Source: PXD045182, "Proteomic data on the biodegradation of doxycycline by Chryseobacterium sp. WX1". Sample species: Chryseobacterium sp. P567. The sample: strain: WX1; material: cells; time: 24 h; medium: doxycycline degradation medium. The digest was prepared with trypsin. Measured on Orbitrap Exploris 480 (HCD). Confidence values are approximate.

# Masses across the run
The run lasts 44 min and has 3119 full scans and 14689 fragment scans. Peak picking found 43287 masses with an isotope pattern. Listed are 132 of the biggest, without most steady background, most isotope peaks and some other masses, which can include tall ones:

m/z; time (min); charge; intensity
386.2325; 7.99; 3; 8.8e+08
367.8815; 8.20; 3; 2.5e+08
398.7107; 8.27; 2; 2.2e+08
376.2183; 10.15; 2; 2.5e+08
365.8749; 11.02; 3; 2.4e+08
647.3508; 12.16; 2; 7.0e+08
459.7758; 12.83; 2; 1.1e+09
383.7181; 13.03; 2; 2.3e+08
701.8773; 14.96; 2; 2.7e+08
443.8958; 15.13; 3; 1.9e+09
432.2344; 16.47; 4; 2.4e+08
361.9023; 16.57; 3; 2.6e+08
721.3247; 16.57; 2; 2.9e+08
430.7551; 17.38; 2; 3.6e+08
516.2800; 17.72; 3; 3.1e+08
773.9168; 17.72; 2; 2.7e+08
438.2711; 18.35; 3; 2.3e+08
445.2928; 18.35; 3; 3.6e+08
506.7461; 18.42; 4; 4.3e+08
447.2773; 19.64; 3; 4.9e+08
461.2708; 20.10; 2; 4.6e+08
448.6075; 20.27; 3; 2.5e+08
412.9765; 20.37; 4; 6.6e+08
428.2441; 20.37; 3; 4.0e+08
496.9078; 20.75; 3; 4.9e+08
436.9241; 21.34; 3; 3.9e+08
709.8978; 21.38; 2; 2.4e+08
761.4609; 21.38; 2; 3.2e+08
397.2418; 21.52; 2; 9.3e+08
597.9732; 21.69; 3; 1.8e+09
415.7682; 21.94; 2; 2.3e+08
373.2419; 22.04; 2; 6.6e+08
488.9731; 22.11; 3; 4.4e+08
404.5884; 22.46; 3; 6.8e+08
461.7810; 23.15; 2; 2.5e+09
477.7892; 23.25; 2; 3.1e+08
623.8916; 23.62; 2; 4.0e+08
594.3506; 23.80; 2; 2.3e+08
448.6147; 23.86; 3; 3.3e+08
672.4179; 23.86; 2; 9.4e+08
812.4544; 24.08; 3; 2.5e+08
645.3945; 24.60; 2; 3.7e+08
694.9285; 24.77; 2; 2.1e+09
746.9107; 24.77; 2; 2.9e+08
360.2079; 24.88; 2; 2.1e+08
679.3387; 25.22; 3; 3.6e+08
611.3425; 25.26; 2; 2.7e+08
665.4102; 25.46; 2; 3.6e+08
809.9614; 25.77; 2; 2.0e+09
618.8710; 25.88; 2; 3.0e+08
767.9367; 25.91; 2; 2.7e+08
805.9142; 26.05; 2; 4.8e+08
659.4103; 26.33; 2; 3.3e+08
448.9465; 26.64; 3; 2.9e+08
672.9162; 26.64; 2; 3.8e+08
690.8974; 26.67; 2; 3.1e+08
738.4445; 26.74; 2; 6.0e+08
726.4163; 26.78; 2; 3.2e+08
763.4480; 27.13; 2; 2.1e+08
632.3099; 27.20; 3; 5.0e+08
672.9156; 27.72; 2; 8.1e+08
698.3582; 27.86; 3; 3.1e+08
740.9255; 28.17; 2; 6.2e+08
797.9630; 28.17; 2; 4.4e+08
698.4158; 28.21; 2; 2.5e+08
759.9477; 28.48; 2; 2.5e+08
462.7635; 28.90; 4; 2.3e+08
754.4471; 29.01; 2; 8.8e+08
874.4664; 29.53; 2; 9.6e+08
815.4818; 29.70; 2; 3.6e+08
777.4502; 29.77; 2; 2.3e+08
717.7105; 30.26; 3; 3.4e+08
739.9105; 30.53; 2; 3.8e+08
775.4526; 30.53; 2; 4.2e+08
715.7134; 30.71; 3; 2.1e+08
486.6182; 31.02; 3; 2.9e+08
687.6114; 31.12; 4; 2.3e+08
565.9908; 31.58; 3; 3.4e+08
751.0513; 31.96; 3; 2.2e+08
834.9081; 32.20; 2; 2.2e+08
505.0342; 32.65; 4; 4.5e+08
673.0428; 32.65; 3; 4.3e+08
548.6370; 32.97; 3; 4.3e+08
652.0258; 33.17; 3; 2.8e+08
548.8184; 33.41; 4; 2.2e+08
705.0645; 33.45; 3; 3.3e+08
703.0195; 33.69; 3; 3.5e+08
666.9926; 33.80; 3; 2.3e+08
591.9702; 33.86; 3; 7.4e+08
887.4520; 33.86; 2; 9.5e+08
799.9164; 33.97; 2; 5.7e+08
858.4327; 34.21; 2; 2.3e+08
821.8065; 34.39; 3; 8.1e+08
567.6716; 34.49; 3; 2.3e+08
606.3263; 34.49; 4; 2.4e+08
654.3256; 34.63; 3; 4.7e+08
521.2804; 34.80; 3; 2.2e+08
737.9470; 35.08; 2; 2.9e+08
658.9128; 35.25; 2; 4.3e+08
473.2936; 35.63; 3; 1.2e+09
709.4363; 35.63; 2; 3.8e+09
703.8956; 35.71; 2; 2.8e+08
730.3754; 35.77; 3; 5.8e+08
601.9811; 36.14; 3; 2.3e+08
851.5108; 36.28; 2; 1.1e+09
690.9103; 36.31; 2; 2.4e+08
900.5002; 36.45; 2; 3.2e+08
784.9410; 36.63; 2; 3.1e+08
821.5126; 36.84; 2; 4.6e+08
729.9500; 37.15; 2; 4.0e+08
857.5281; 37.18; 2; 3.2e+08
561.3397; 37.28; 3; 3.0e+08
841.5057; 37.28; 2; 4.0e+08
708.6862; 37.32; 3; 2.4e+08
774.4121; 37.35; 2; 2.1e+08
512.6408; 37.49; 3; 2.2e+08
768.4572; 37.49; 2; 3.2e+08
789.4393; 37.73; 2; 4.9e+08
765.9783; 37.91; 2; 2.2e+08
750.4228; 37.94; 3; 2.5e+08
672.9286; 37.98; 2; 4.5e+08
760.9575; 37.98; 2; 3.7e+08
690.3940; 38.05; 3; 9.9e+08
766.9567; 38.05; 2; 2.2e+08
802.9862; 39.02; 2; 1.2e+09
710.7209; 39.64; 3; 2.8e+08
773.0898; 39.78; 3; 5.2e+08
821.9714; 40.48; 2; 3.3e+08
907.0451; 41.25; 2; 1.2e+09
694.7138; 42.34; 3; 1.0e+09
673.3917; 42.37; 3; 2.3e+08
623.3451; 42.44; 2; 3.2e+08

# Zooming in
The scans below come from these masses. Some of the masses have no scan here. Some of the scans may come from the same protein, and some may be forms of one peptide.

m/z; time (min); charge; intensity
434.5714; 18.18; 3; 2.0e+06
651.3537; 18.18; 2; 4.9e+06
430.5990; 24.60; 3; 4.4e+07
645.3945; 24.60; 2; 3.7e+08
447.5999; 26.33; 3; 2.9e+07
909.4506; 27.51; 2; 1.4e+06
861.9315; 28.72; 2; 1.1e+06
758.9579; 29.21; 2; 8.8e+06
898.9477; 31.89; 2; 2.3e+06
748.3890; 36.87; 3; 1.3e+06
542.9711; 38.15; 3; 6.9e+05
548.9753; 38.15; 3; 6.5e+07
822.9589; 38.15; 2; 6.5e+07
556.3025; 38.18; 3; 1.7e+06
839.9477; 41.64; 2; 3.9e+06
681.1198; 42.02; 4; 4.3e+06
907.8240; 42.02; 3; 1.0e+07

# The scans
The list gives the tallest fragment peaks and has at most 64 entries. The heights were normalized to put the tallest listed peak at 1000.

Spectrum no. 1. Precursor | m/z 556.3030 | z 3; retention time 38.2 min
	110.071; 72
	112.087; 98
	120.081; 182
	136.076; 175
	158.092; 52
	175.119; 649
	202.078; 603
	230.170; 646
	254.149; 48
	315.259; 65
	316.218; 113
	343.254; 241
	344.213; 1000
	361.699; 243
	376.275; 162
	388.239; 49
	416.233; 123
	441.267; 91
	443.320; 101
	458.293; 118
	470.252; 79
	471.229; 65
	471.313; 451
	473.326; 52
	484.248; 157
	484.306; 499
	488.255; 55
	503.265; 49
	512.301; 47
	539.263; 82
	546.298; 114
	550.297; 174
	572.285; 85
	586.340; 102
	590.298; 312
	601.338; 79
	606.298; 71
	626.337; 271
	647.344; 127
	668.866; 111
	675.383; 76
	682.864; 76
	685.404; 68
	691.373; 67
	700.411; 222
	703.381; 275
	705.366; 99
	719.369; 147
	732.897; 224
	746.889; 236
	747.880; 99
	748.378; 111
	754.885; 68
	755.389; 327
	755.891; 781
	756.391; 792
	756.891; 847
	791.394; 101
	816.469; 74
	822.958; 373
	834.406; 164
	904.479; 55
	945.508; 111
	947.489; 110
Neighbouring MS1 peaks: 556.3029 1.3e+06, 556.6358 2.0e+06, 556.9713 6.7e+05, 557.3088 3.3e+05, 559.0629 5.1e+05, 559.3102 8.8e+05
Annotation: 175.119 is y1 +R, 488.255 is y4 +NAQ, 601.338 is y5 +L, 700.411 is y6 +V, 626.337 is y11^2, 416.233 is b2 +(tmt)-GE, 503.265 is b3 +S, 590.298 is b4 +S, 703.381 is b5 +I, 816.469 is b6 +L, 158.092 is y1-17, 471.229 is y4-17, 834.406 is y7-17, 947.489 is y8-17, 572.285 is b4-18, 388.239 is a2, 675.383 is a5, 550.297 is p-18^3, 112.087 is imm R-17, 230.170 is intact tag
Peptide candidates: {"(tmt)-GESSILEVLNAQR with a sodium ion in place of a proton (+21.982 Da); the site is not settled": "90%"}
From: TolC family protein (EG352_11170, A0AAD1DWH2, Chryseobacterium indologenes)

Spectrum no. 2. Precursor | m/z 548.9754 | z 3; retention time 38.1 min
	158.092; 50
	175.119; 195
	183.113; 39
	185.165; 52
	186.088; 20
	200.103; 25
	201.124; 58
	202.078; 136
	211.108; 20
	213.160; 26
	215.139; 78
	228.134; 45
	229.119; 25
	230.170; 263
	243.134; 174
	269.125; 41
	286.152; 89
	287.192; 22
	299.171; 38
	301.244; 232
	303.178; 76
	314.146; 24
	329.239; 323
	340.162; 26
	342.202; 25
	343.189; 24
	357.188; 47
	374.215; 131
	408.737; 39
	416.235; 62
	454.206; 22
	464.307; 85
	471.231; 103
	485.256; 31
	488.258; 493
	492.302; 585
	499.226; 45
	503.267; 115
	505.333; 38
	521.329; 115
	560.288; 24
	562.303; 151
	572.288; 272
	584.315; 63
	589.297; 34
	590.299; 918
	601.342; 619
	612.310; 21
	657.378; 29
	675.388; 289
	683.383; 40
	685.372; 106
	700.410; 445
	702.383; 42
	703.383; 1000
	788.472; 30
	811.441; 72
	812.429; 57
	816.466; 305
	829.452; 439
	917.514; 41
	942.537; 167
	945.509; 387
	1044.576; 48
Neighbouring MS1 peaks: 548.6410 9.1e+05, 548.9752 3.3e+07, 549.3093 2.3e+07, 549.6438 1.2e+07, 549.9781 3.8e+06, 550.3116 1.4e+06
Against scan 1, this peptide measures about 21.98 Da lighter. The peaks in common include that scan's b3, b4, b5, b6, y1, y4, y5 and y6.
Annotation: 175.119 is y1 +R, 303.178 is y2 +Q, 374.215 is y3 +A, 488.258 is y4 +N, 601.342 is y5 +L, 700.410 is y6 +V, 829.452 is y7 +E, 942.537 is y8 +L, 287.192 is b1 +(tmt)-G, 416.235 is b2 +E, 503.267 is b3 +S, 590.299 is b4 +S, 703.383 is b5 +I, 816.466 is b6 +L, 945.509 is b7 +E, 1044.576 is b8 +V, 158.092 is y1-17, 286.152 is y2-17, 357.188 is y3-17, 471.231 is y4-17, 584.315 is y5-17, 683.383 is y6-17, 811.441 is y7-18, 812.429 is y7-17, 485.256 is b3-18, 572.288 is b4-18, 685.372 is b5-18, 562.303 is a4, 675.388 is a5, 788.472 is a6, 917.514 is a7, 183.113 is internal-SI-18, 185.165 is internal-VL-28, 186.088 is internal-NA, 200.103 is internal-AQ, 201.124 is internal-SI, 211.108 is internal-EV-18, 213.160 is internal-VL, 215.139 is internal-LE-28, 228.134 is internal-LN, 229.119 is internal-EV, 243.134 is internal-LE, 299.171 is internal-LNA, 314.146 is internal-NAQ, 342.202 is internal-LEV, 230.170 is intact tag
Peptide candidates: {"(tmt)-GESSILEVLNAQR": "99%"}
From: TolC family protein (EG352_11170, A0AAD1DWH2, Chryseobacterium indologenes)

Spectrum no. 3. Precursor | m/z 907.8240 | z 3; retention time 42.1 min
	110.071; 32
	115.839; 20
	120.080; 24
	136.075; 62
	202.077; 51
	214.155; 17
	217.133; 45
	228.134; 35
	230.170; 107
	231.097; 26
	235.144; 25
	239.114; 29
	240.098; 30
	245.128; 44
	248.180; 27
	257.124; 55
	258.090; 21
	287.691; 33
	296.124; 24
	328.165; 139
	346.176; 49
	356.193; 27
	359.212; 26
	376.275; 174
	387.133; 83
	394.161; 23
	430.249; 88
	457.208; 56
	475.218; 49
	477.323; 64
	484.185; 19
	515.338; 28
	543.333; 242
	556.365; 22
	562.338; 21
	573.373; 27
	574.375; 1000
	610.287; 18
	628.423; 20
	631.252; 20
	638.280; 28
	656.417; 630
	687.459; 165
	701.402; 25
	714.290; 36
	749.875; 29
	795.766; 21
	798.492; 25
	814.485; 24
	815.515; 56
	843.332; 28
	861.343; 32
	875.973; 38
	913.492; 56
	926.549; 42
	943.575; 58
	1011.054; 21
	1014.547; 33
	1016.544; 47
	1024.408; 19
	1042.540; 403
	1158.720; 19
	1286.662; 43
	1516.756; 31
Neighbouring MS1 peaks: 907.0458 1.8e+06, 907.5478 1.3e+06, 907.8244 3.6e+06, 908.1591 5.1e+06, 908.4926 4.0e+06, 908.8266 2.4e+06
Annotation: 376.275 is y1 +K(tmt), 477.323 is y2 +T, 574.375 is y3 +P, 287.691 is y3^2, 687.459 is y4 +I, 815.515 is y5 +Q, 943.575 is y6 +Q, 359.212 is b1 +(tmt)-E, 430.249 is b2 +A, 543.333 is b3 +I, 656.417 is b4 +L, 913.492 is b6 +PC(cam), 1042.540 is b7 +E, 1286.662 is b9 +PF, 1516.756 is b11 +TE, 556.365 is y3-18, 798.492 is y5-17, 926.549 is y6-17, 515.338 is a3, 628.423 is a4, 1014.547 is a7, 217.133 is internal-PF-28, 228.134 is internal-VQ, 231.097 is internal-TE, 245.128 is internal-PF, 257.124 is internal-QQ, 258.090 is internal-PC(cam), 328.165 is internal-PFT-18, 346.176 is internal-PFT, 356.193 is internal-VQQ, 387.133 is internal-PC(cam)E, 394.161 is internal-TEY, 475.218 is internal-EPFT, 484.185 is internal-PC(cam)EP, 631.252 is internal-PC(cam)EPF, 638.280 is internal-PFTEY, 120.080 is imm F, 136.075 is imm Y, 230.170 is intact tag
Peptide candidates: {"(tmt)-EAILPC(cam)EPFTEYVQQIPTK(tmt)": "99%"}
From: Transferase hexapeptide repeat family protein (EU348_20080, A0A411DSP3, Chryseobacterium indologenes)

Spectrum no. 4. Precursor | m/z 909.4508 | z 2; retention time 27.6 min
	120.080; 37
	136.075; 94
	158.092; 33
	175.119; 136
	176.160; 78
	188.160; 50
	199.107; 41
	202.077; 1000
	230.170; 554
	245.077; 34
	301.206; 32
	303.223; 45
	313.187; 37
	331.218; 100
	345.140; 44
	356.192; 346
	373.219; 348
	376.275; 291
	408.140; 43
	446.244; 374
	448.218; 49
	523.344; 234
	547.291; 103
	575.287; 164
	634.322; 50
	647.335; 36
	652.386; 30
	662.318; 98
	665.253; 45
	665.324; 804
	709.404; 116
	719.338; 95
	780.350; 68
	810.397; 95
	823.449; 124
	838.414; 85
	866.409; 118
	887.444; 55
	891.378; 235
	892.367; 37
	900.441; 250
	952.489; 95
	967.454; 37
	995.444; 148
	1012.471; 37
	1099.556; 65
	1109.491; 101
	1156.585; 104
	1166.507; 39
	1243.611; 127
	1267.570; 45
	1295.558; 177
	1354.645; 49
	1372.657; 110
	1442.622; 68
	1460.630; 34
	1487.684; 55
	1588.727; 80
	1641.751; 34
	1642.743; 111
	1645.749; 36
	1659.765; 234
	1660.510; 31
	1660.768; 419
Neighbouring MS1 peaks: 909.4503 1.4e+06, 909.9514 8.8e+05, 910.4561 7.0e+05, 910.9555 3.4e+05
Annotation: 376.275 is y1 +K(tmt), 523.344 is y2 +F, 652.386 is y3 +E, 709.404 is y4 +G, 823.449 is y5 +N, 952.489 is y6 +E, 1099.556 is y7 +F, 1156.585 is y8 +G, 1243.611 is y9 +S, 1372.657 is y10 +E, 1487.684 is y11 +D, 331.218 is b1 +(tmt)-T, 446.244 is b2 +D, 575.287 is b3 +E, 662.318 is b4 +S, 719.338 is b5 +G, 866.409 is b6 +F, 995.444 is b7 +E, 1109.491 is b8 +N, 1166.507 is b9 +G, 1295.558 is b10 +E, 1442.622 is b11 +F, 1354.645 is y10-18, 303.223 is a1, 547.291 is a3, 634.322 is a4, 838.414 is a6, 967.454 is a7, 1267.570 is a10, 900.441 is p-18^2, 120.080 is imm F, 230.170 is intact tag
Peptide candidates: {"(tmt)-TDESGFENGEFK(tmt)": "99%"}
From: Type IX secretion system protein PorQ (porQ, A0A411DTG8, Chryseobacterium indologenes)

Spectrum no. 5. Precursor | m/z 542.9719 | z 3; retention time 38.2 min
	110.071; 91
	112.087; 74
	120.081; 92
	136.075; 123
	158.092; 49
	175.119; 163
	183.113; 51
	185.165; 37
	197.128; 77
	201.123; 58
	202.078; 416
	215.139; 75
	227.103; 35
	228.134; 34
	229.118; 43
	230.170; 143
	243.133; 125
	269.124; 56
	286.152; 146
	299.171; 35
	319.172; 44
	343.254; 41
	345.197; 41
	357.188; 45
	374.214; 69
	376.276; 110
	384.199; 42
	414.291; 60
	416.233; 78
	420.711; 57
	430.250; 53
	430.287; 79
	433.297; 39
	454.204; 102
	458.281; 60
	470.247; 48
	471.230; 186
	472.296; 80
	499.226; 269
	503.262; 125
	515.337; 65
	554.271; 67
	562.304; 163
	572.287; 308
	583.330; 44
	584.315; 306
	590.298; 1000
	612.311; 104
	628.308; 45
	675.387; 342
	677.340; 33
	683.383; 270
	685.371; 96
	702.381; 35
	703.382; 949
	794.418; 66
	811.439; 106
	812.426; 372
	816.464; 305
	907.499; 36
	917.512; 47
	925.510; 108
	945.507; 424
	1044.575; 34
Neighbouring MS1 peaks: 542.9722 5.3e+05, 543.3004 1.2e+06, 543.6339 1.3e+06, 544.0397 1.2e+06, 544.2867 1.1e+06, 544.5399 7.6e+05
Annotation: -
Peptide candidates: no confident match

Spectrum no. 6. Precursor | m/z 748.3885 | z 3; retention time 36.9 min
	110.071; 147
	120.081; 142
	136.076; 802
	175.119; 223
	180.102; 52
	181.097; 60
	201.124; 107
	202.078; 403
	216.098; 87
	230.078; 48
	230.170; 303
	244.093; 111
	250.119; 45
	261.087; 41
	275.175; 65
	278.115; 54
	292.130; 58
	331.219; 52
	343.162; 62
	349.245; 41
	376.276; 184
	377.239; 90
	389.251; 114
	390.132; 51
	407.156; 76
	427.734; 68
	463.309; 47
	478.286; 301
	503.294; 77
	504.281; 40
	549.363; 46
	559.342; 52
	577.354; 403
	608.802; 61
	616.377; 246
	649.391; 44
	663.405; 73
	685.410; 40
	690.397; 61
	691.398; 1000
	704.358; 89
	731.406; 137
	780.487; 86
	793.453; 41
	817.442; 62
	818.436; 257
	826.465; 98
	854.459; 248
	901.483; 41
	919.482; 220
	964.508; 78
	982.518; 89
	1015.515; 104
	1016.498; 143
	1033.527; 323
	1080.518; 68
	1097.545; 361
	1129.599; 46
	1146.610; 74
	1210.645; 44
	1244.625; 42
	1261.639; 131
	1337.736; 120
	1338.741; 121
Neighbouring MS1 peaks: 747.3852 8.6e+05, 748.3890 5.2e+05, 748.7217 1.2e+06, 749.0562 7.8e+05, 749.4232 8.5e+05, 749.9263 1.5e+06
Annotation: 175.119 is y1 +R, 389.251 is y3 +TI, 503.294 is y4 +N, 616.377 is y5 +L, 731.406 is y6 +N(deam), 818.436 is y7 +S, 919.482 is y8 +T, 1033.527 is y9 +N, 1146.610 is y10 +L, 1261.639 is y11 +D, 377.239 is b1 +(tmt)-F, 478.286 is b2 +T, 577.354 is b3 +V, 691.398 is b4 +N, 854.459 is b5 +Y, 982.518 is b6 +Q, 1097.545 is b7 +D, 1015.515 is y9-18, 1016.498 is y9-17, 559.342 is b3-18, 964.508 is b6-18, 1080.518 is b7-17, 349.245 is a1, 549.363 is a3, 663.405 is a4, 826.465 is a5, 201.124 is internal-TV, 216.098 is internal-NT, 244.093 is internal-QD, 250.119 is internal-NY-28, 278.115 is internal-NY, 292.130 is internal-YQ, 343.162 is internal-DLN, 407.156 is internal-YQD, 120.081 is imm F, 136.076 is imm Y, 230.170 is intact tag
Peptide candidates: {"(tmt)-FTVNYQDLNTSN(deam)LNTIR": "98%"}
From: Uncharacterized protein (EU348_09955, A0A411DM96, Chryseobacterium indologenes)

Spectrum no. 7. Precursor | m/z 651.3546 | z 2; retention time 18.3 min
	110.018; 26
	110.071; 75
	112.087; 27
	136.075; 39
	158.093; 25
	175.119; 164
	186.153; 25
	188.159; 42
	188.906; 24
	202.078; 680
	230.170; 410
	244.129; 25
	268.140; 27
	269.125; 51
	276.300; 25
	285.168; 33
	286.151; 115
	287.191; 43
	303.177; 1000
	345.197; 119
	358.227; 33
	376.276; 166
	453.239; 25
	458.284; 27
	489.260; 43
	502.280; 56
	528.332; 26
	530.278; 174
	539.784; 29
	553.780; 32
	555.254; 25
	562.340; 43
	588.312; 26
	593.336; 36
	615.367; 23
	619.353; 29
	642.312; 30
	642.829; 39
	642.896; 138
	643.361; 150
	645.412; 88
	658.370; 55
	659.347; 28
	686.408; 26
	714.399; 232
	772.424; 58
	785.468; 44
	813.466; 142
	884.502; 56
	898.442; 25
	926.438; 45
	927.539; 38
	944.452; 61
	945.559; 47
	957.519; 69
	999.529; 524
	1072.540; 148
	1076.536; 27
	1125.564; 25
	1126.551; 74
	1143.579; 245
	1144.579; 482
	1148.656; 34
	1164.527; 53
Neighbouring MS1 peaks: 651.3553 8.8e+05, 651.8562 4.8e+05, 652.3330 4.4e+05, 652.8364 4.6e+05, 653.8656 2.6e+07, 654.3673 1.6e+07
Annotation: 175.119 is y1 +R, 303.177 is y2 +Q, 588.312 is y5 +VAD, 659.347 is y6 +A, 772.424 is y7 +L, 287.191 is b1 +(tmt)-G, 530.278 is b3 +NE, 643.361 is b4 +L, 714.399 is b5 +A, 813.466 is b6 +V, 884.502 is b7 +A, 999.529 is b8 +D, 158.093 is y1-17, 285.168 is y2-18, 286.151 is y2-17, 502.280 is a3, 615.367 is a4, 686.408 is a5, 785.468 is a6, 112.087 is imm R-17, 230.170 is intact tag
Peptide candidates: {"(tmt)-GNELAVADQR": "98%"}
From: Type IX secretion system protein PorQ (porQ, A0A411DTG8, Chryseobacterium indologenes)

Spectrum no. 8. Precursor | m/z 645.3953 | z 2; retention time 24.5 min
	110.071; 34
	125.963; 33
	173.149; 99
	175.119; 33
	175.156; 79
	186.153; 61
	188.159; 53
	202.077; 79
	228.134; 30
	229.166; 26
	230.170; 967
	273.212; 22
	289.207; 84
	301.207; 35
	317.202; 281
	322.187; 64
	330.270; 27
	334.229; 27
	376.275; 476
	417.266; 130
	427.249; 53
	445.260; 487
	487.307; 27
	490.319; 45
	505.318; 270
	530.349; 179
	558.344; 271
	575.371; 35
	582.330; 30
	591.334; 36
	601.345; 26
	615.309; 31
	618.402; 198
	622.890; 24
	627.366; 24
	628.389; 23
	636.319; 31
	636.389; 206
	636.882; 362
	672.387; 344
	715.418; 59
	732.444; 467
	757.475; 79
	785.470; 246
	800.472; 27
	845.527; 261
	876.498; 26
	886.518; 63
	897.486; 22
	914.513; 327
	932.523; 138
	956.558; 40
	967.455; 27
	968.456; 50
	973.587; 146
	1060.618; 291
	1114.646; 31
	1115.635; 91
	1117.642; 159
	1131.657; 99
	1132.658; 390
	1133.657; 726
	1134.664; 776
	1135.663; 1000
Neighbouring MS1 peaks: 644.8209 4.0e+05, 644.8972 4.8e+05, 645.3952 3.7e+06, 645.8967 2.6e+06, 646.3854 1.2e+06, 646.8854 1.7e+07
Annotation: 376.275 is y1 +K(tmt), 505.318 is y2 +E, 618.402 is y3 +L, 732.444 is y4 +N, 845.527 is y5 +I, 973.587 is y6 +Q, 317.202 is b1 +(tmt)-S, 445.260 is b2 +Q, 558.344 is b3 +I, 672.387 is b4 +N, 785.470 is b5 +L, 914.513 is b6 +E, 487.307 is y2-18, 715.418 is y4-17, 956.558 is y6-17, 427.249 is b2-18, 897.486 is b6-17, 289.207 is a1, 417.266 is a2, 530.349 is a3, 757.475 is a5, 886.518 is a6, 636.389 is p-18^2, 636.882 is p-17^2, 228.134 is internal-IN, 230.170 is intact tag
Peptide candidates: {"(tmt)-SQINLEK(tmt)": "90%"}
From: TolC family protein (EG352_11170, A0AAD1DWH2, Chryseobacterium indologenes)

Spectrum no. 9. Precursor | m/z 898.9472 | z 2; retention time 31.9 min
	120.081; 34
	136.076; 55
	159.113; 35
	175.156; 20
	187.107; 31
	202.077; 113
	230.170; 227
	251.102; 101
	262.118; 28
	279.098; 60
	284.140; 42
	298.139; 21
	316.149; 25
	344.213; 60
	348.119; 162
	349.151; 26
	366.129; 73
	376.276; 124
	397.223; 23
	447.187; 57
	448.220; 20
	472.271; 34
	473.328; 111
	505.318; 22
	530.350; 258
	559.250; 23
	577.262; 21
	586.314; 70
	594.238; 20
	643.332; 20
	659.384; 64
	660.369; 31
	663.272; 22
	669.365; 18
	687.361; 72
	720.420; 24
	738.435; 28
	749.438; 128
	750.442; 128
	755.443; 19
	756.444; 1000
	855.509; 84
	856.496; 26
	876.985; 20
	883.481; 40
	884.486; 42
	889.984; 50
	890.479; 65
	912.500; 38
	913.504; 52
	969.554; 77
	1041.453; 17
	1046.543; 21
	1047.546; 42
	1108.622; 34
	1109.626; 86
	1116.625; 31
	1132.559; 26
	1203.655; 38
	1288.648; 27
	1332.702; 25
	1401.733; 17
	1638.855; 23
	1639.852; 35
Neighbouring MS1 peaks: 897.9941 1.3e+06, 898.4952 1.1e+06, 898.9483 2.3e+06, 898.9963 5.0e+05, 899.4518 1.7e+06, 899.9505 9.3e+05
Annotation: 376.276 is y1 +K(tmt), 473.328 is y2 +P, 530.350 is y3 +G, 756.444 is y5 +PE, 855.509 is y6 +V, 969.554 is y7 +N, 1116.625 is y8 +F, 1203.655 is y9 +S, 1332.702 is y10 +E, 279.098 is b2 +DY, 366.129 is b3 +S, 594.238 is b5 +VE, 1041.453 is b9, 738.435 is y5-18, 348.119 is b3-18, 447.187 is b4-18, 251.102 is a2, 159.113 is internal-SV-28, 187.107 is internal-SV, 262.118 is internal-FN, 298.139 is internal-SVE-18, 316.149 is internal-SVE, 349.151 is internal-SFN, 448.220 is internal-SFNV, 120.081 is imm F, 136.076 is imm Y, 230.170 is intact tag
Peptide candidates: {"DYSVESFNVPEGPK(tmt)": "99%"}
From: M1 family peptidase (EG352_15875, A0AAD0YXY1, Chryseobacterium indologenes)

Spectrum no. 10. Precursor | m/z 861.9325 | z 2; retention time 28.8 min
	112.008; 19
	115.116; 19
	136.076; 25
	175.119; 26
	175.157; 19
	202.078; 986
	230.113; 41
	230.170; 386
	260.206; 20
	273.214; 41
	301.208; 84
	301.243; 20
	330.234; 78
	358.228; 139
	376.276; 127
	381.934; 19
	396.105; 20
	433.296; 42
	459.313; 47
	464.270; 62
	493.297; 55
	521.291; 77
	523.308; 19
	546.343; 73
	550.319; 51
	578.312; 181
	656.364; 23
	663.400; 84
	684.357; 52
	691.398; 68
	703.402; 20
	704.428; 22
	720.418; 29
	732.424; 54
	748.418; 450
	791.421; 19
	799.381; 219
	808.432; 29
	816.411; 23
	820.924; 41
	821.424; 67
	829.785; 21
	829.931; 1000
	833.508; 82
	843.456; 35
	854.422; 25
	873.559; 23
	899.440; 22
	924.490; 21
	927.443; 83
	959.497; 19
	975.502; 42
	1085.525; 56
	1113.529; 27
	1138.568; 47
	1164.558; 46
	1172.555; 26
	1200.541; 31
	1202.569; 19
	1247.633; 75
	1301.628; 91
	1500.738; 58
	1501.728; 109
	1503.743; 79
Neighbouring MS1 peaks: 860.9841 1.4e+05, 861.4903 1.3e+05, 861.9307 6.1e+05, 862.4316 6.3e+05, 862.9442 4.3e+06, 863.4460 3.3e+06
Annotation: 376.276 is y1 +K(tmt), 523.308 is y2 +M(ox), 924.490 is y5 +QWS, 1202.569 is y7 +YD, 358.228 is b1 +(tmt)-Q, 521.291 is b2 +Y, 684.357 is b3 +Y, 799.381 is b4 +D, 927.443 is b5 +Q, 1113.529 is b6 +W, 1200.541 is b7 +S, 459.313 is y2-64, 546.343 is y3-64, 732.424 is y4-64, 975.502 is y6-64, 1138.568 is y7-64, 1301.628 is y8-64, 330.234 is a1, 493.297 is a2, 656.364 is a3, 899.440 is a5, 1085.525 is a6, 1172.555 is a7, 829.931 is p-64^2, 136.076 is imm Y, 230.170 is intact tag
Peptide candidates: {"(tmt)-QYYDQWSM(ox)K(tmt)": "99%"}
From: M1 family peptidase (EG352_15875, A0AAD0YXY1, Chryseobacterium indologenes)

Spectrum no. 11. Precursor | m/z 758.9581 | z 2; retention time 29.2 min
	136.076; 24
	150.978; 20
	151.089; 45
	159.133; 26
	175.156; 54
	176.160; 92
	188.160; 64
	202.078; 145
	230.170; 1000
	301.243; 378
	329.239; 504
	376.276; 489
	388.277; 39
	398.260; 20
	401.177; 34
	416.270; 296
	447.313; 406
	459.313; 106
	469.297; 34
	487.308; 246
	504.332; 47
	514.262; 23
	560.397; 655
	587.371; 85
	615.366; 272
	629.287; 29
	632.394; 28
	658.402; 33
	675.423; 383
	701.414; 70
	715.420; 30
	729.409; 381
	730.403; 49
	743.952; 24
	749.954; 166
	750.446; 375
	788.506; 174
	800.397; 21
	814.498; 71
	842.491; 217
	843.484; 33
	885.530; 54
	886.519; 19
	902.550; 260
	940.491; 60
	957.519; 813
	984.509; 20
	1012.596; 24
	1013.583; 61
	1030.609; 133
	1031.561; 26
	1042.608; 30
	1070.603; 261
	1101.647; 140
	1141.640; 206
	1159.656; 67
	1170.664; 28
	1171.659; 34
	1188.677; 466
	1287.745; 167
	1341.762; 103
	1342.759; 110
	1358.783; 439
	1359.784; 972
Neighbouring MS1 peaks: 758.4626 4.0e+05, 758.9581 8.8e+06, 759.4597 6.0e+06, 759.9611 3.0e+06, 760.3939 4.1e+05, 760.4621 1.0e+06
Annotation: 376.276 is y1 +K(tmt), 447.313 is y2 +A, 560.397 is y3 +I, 675.423 is y4 +D, 788.506 is y5 +I, 902.550 is y6 +N, 1030.609 is y7 +Q, 1101.647 is y8 +A, 1188.677 is y9 +S, 329.239 is b1 +(tmt)-V, 416.270 is b2 +S, 487.308 is b3 +A, 615.366 is b4 +Q, 729.409 is b5 +N, 842.491 is b6 +I, 957.519 is b7 +D, 1070.603 is b8 +I, 1141.640 is b9 +A, 658.402 is y4-17, 885.530 is y6-17, 1012.596 is y7-18, 1013.583 is y7-17, 1170.664 is y9-18, 1171.659 is y9-17, 398.260 is b2-18, 469.297 is b3-18, 940.491 is b7-17, 301.243 is a1, 388.277 is a2, 459.313 is a3, 587.371 is a4, 701.414 is a5, 814.498 is a6, 1042.608 is a8, 749.954 is p-18^2, 750.446 is p-17^2, 401.177 is internal-SAQN, 230.170 is intact tag
Peptide candidates: {"(tmt)-VSAQNIDIAK(tmt)": "99%"}
From: TolC family protein (EU348_09325, A0A411DLX9, Chryseobacterium indologenes)

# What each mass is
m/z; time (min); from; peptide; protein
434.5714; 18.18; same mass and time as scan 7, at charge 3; (tmt)-GNELAVADQR; porQ
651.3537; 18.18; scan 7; (tmt)-GNELAVADQR; porQ
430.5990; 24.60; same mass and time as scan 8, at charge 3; (tmt)-SQINLEK(tmt); TolC family protein (A0AAD1DWH2)
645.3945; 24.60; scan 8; (tmt)-SQINLEK(tmt); TolC family protein (A0AAD1DWH2)
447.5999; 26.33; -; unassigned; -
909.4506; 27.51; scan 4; (tmt)-TDESGFENGEFK(tmt); porQ
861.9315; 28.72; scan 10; (tmt)-QYYDQWSM(ox)K(tmt); M1 family peptidase (A0AAD0YXY1)
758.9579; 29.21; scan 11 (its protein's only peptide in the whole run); (tmt)-VSAQNIDIAK(tmt); TolC family protein (A0A411DLX9) (rests on one peptide)
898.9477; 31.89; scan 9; DYSVESFNVPEGPK(tmt); M1 family peptidase (A0AAD0YXY1)
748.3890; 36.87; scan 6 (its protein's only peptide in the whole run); (tmt)-FTVNYQDLNTSN(deam)LNTIR; Uncharacterized protein (A0A411DM96) (rests on one peptide)
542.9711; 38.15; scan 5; unassigned; -
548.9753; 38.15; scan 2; (tmt)-GESSILEVLNAQR; TolC family protein (A0AAD1DWH2)
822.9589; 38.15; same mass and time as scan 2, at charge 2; (tmt)-GESSILEVLNAQR; TolC family protein (A0AAD1DWH2)
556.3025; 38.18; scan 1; (tmt)-GESSILEVLNAQR + a sodium ion in place of a proton (+21.982 Da) (site open); TolC family protein (A0AAD1DWH2)
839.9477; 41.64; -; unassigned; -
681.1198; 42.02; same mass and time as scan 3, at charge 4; (tmt)-EAILPC(cam)EPFTEYVQQIPTK(tmt); Transferase hexapeptide repeat family protein (A0A411DSP3)
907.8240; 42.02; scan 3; (tmt)-EAILPC(cam)EPFTEYVQQIPTK(tmt); Transferase hexapeptide repeat family protein (A0A411DSP3)

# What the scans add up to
- Scans 1, 2 and 8: 2 peptides of TolC family protein (EG352_11170, A0AAD1DWH2, Chryseobacterium indologenes). These scans cover residues 269-275 and 389-401 of its 435 residues.
- Scans 4 and 7: 2 peptides of Type IX secretion system protein PorQ (porQ, A0A411DTG8, Chryseobacterium indologenes). These scans cover residues 112-123 and 275-284 of its 330 residues.
- Scans 9 and 10: 2 peptides of M1 family peptidase (EG352_15875, A0AAD0YXY1, Chryseobacterium indologenes). These scans cover residues 267-280 and 462-470 of its 612 residues.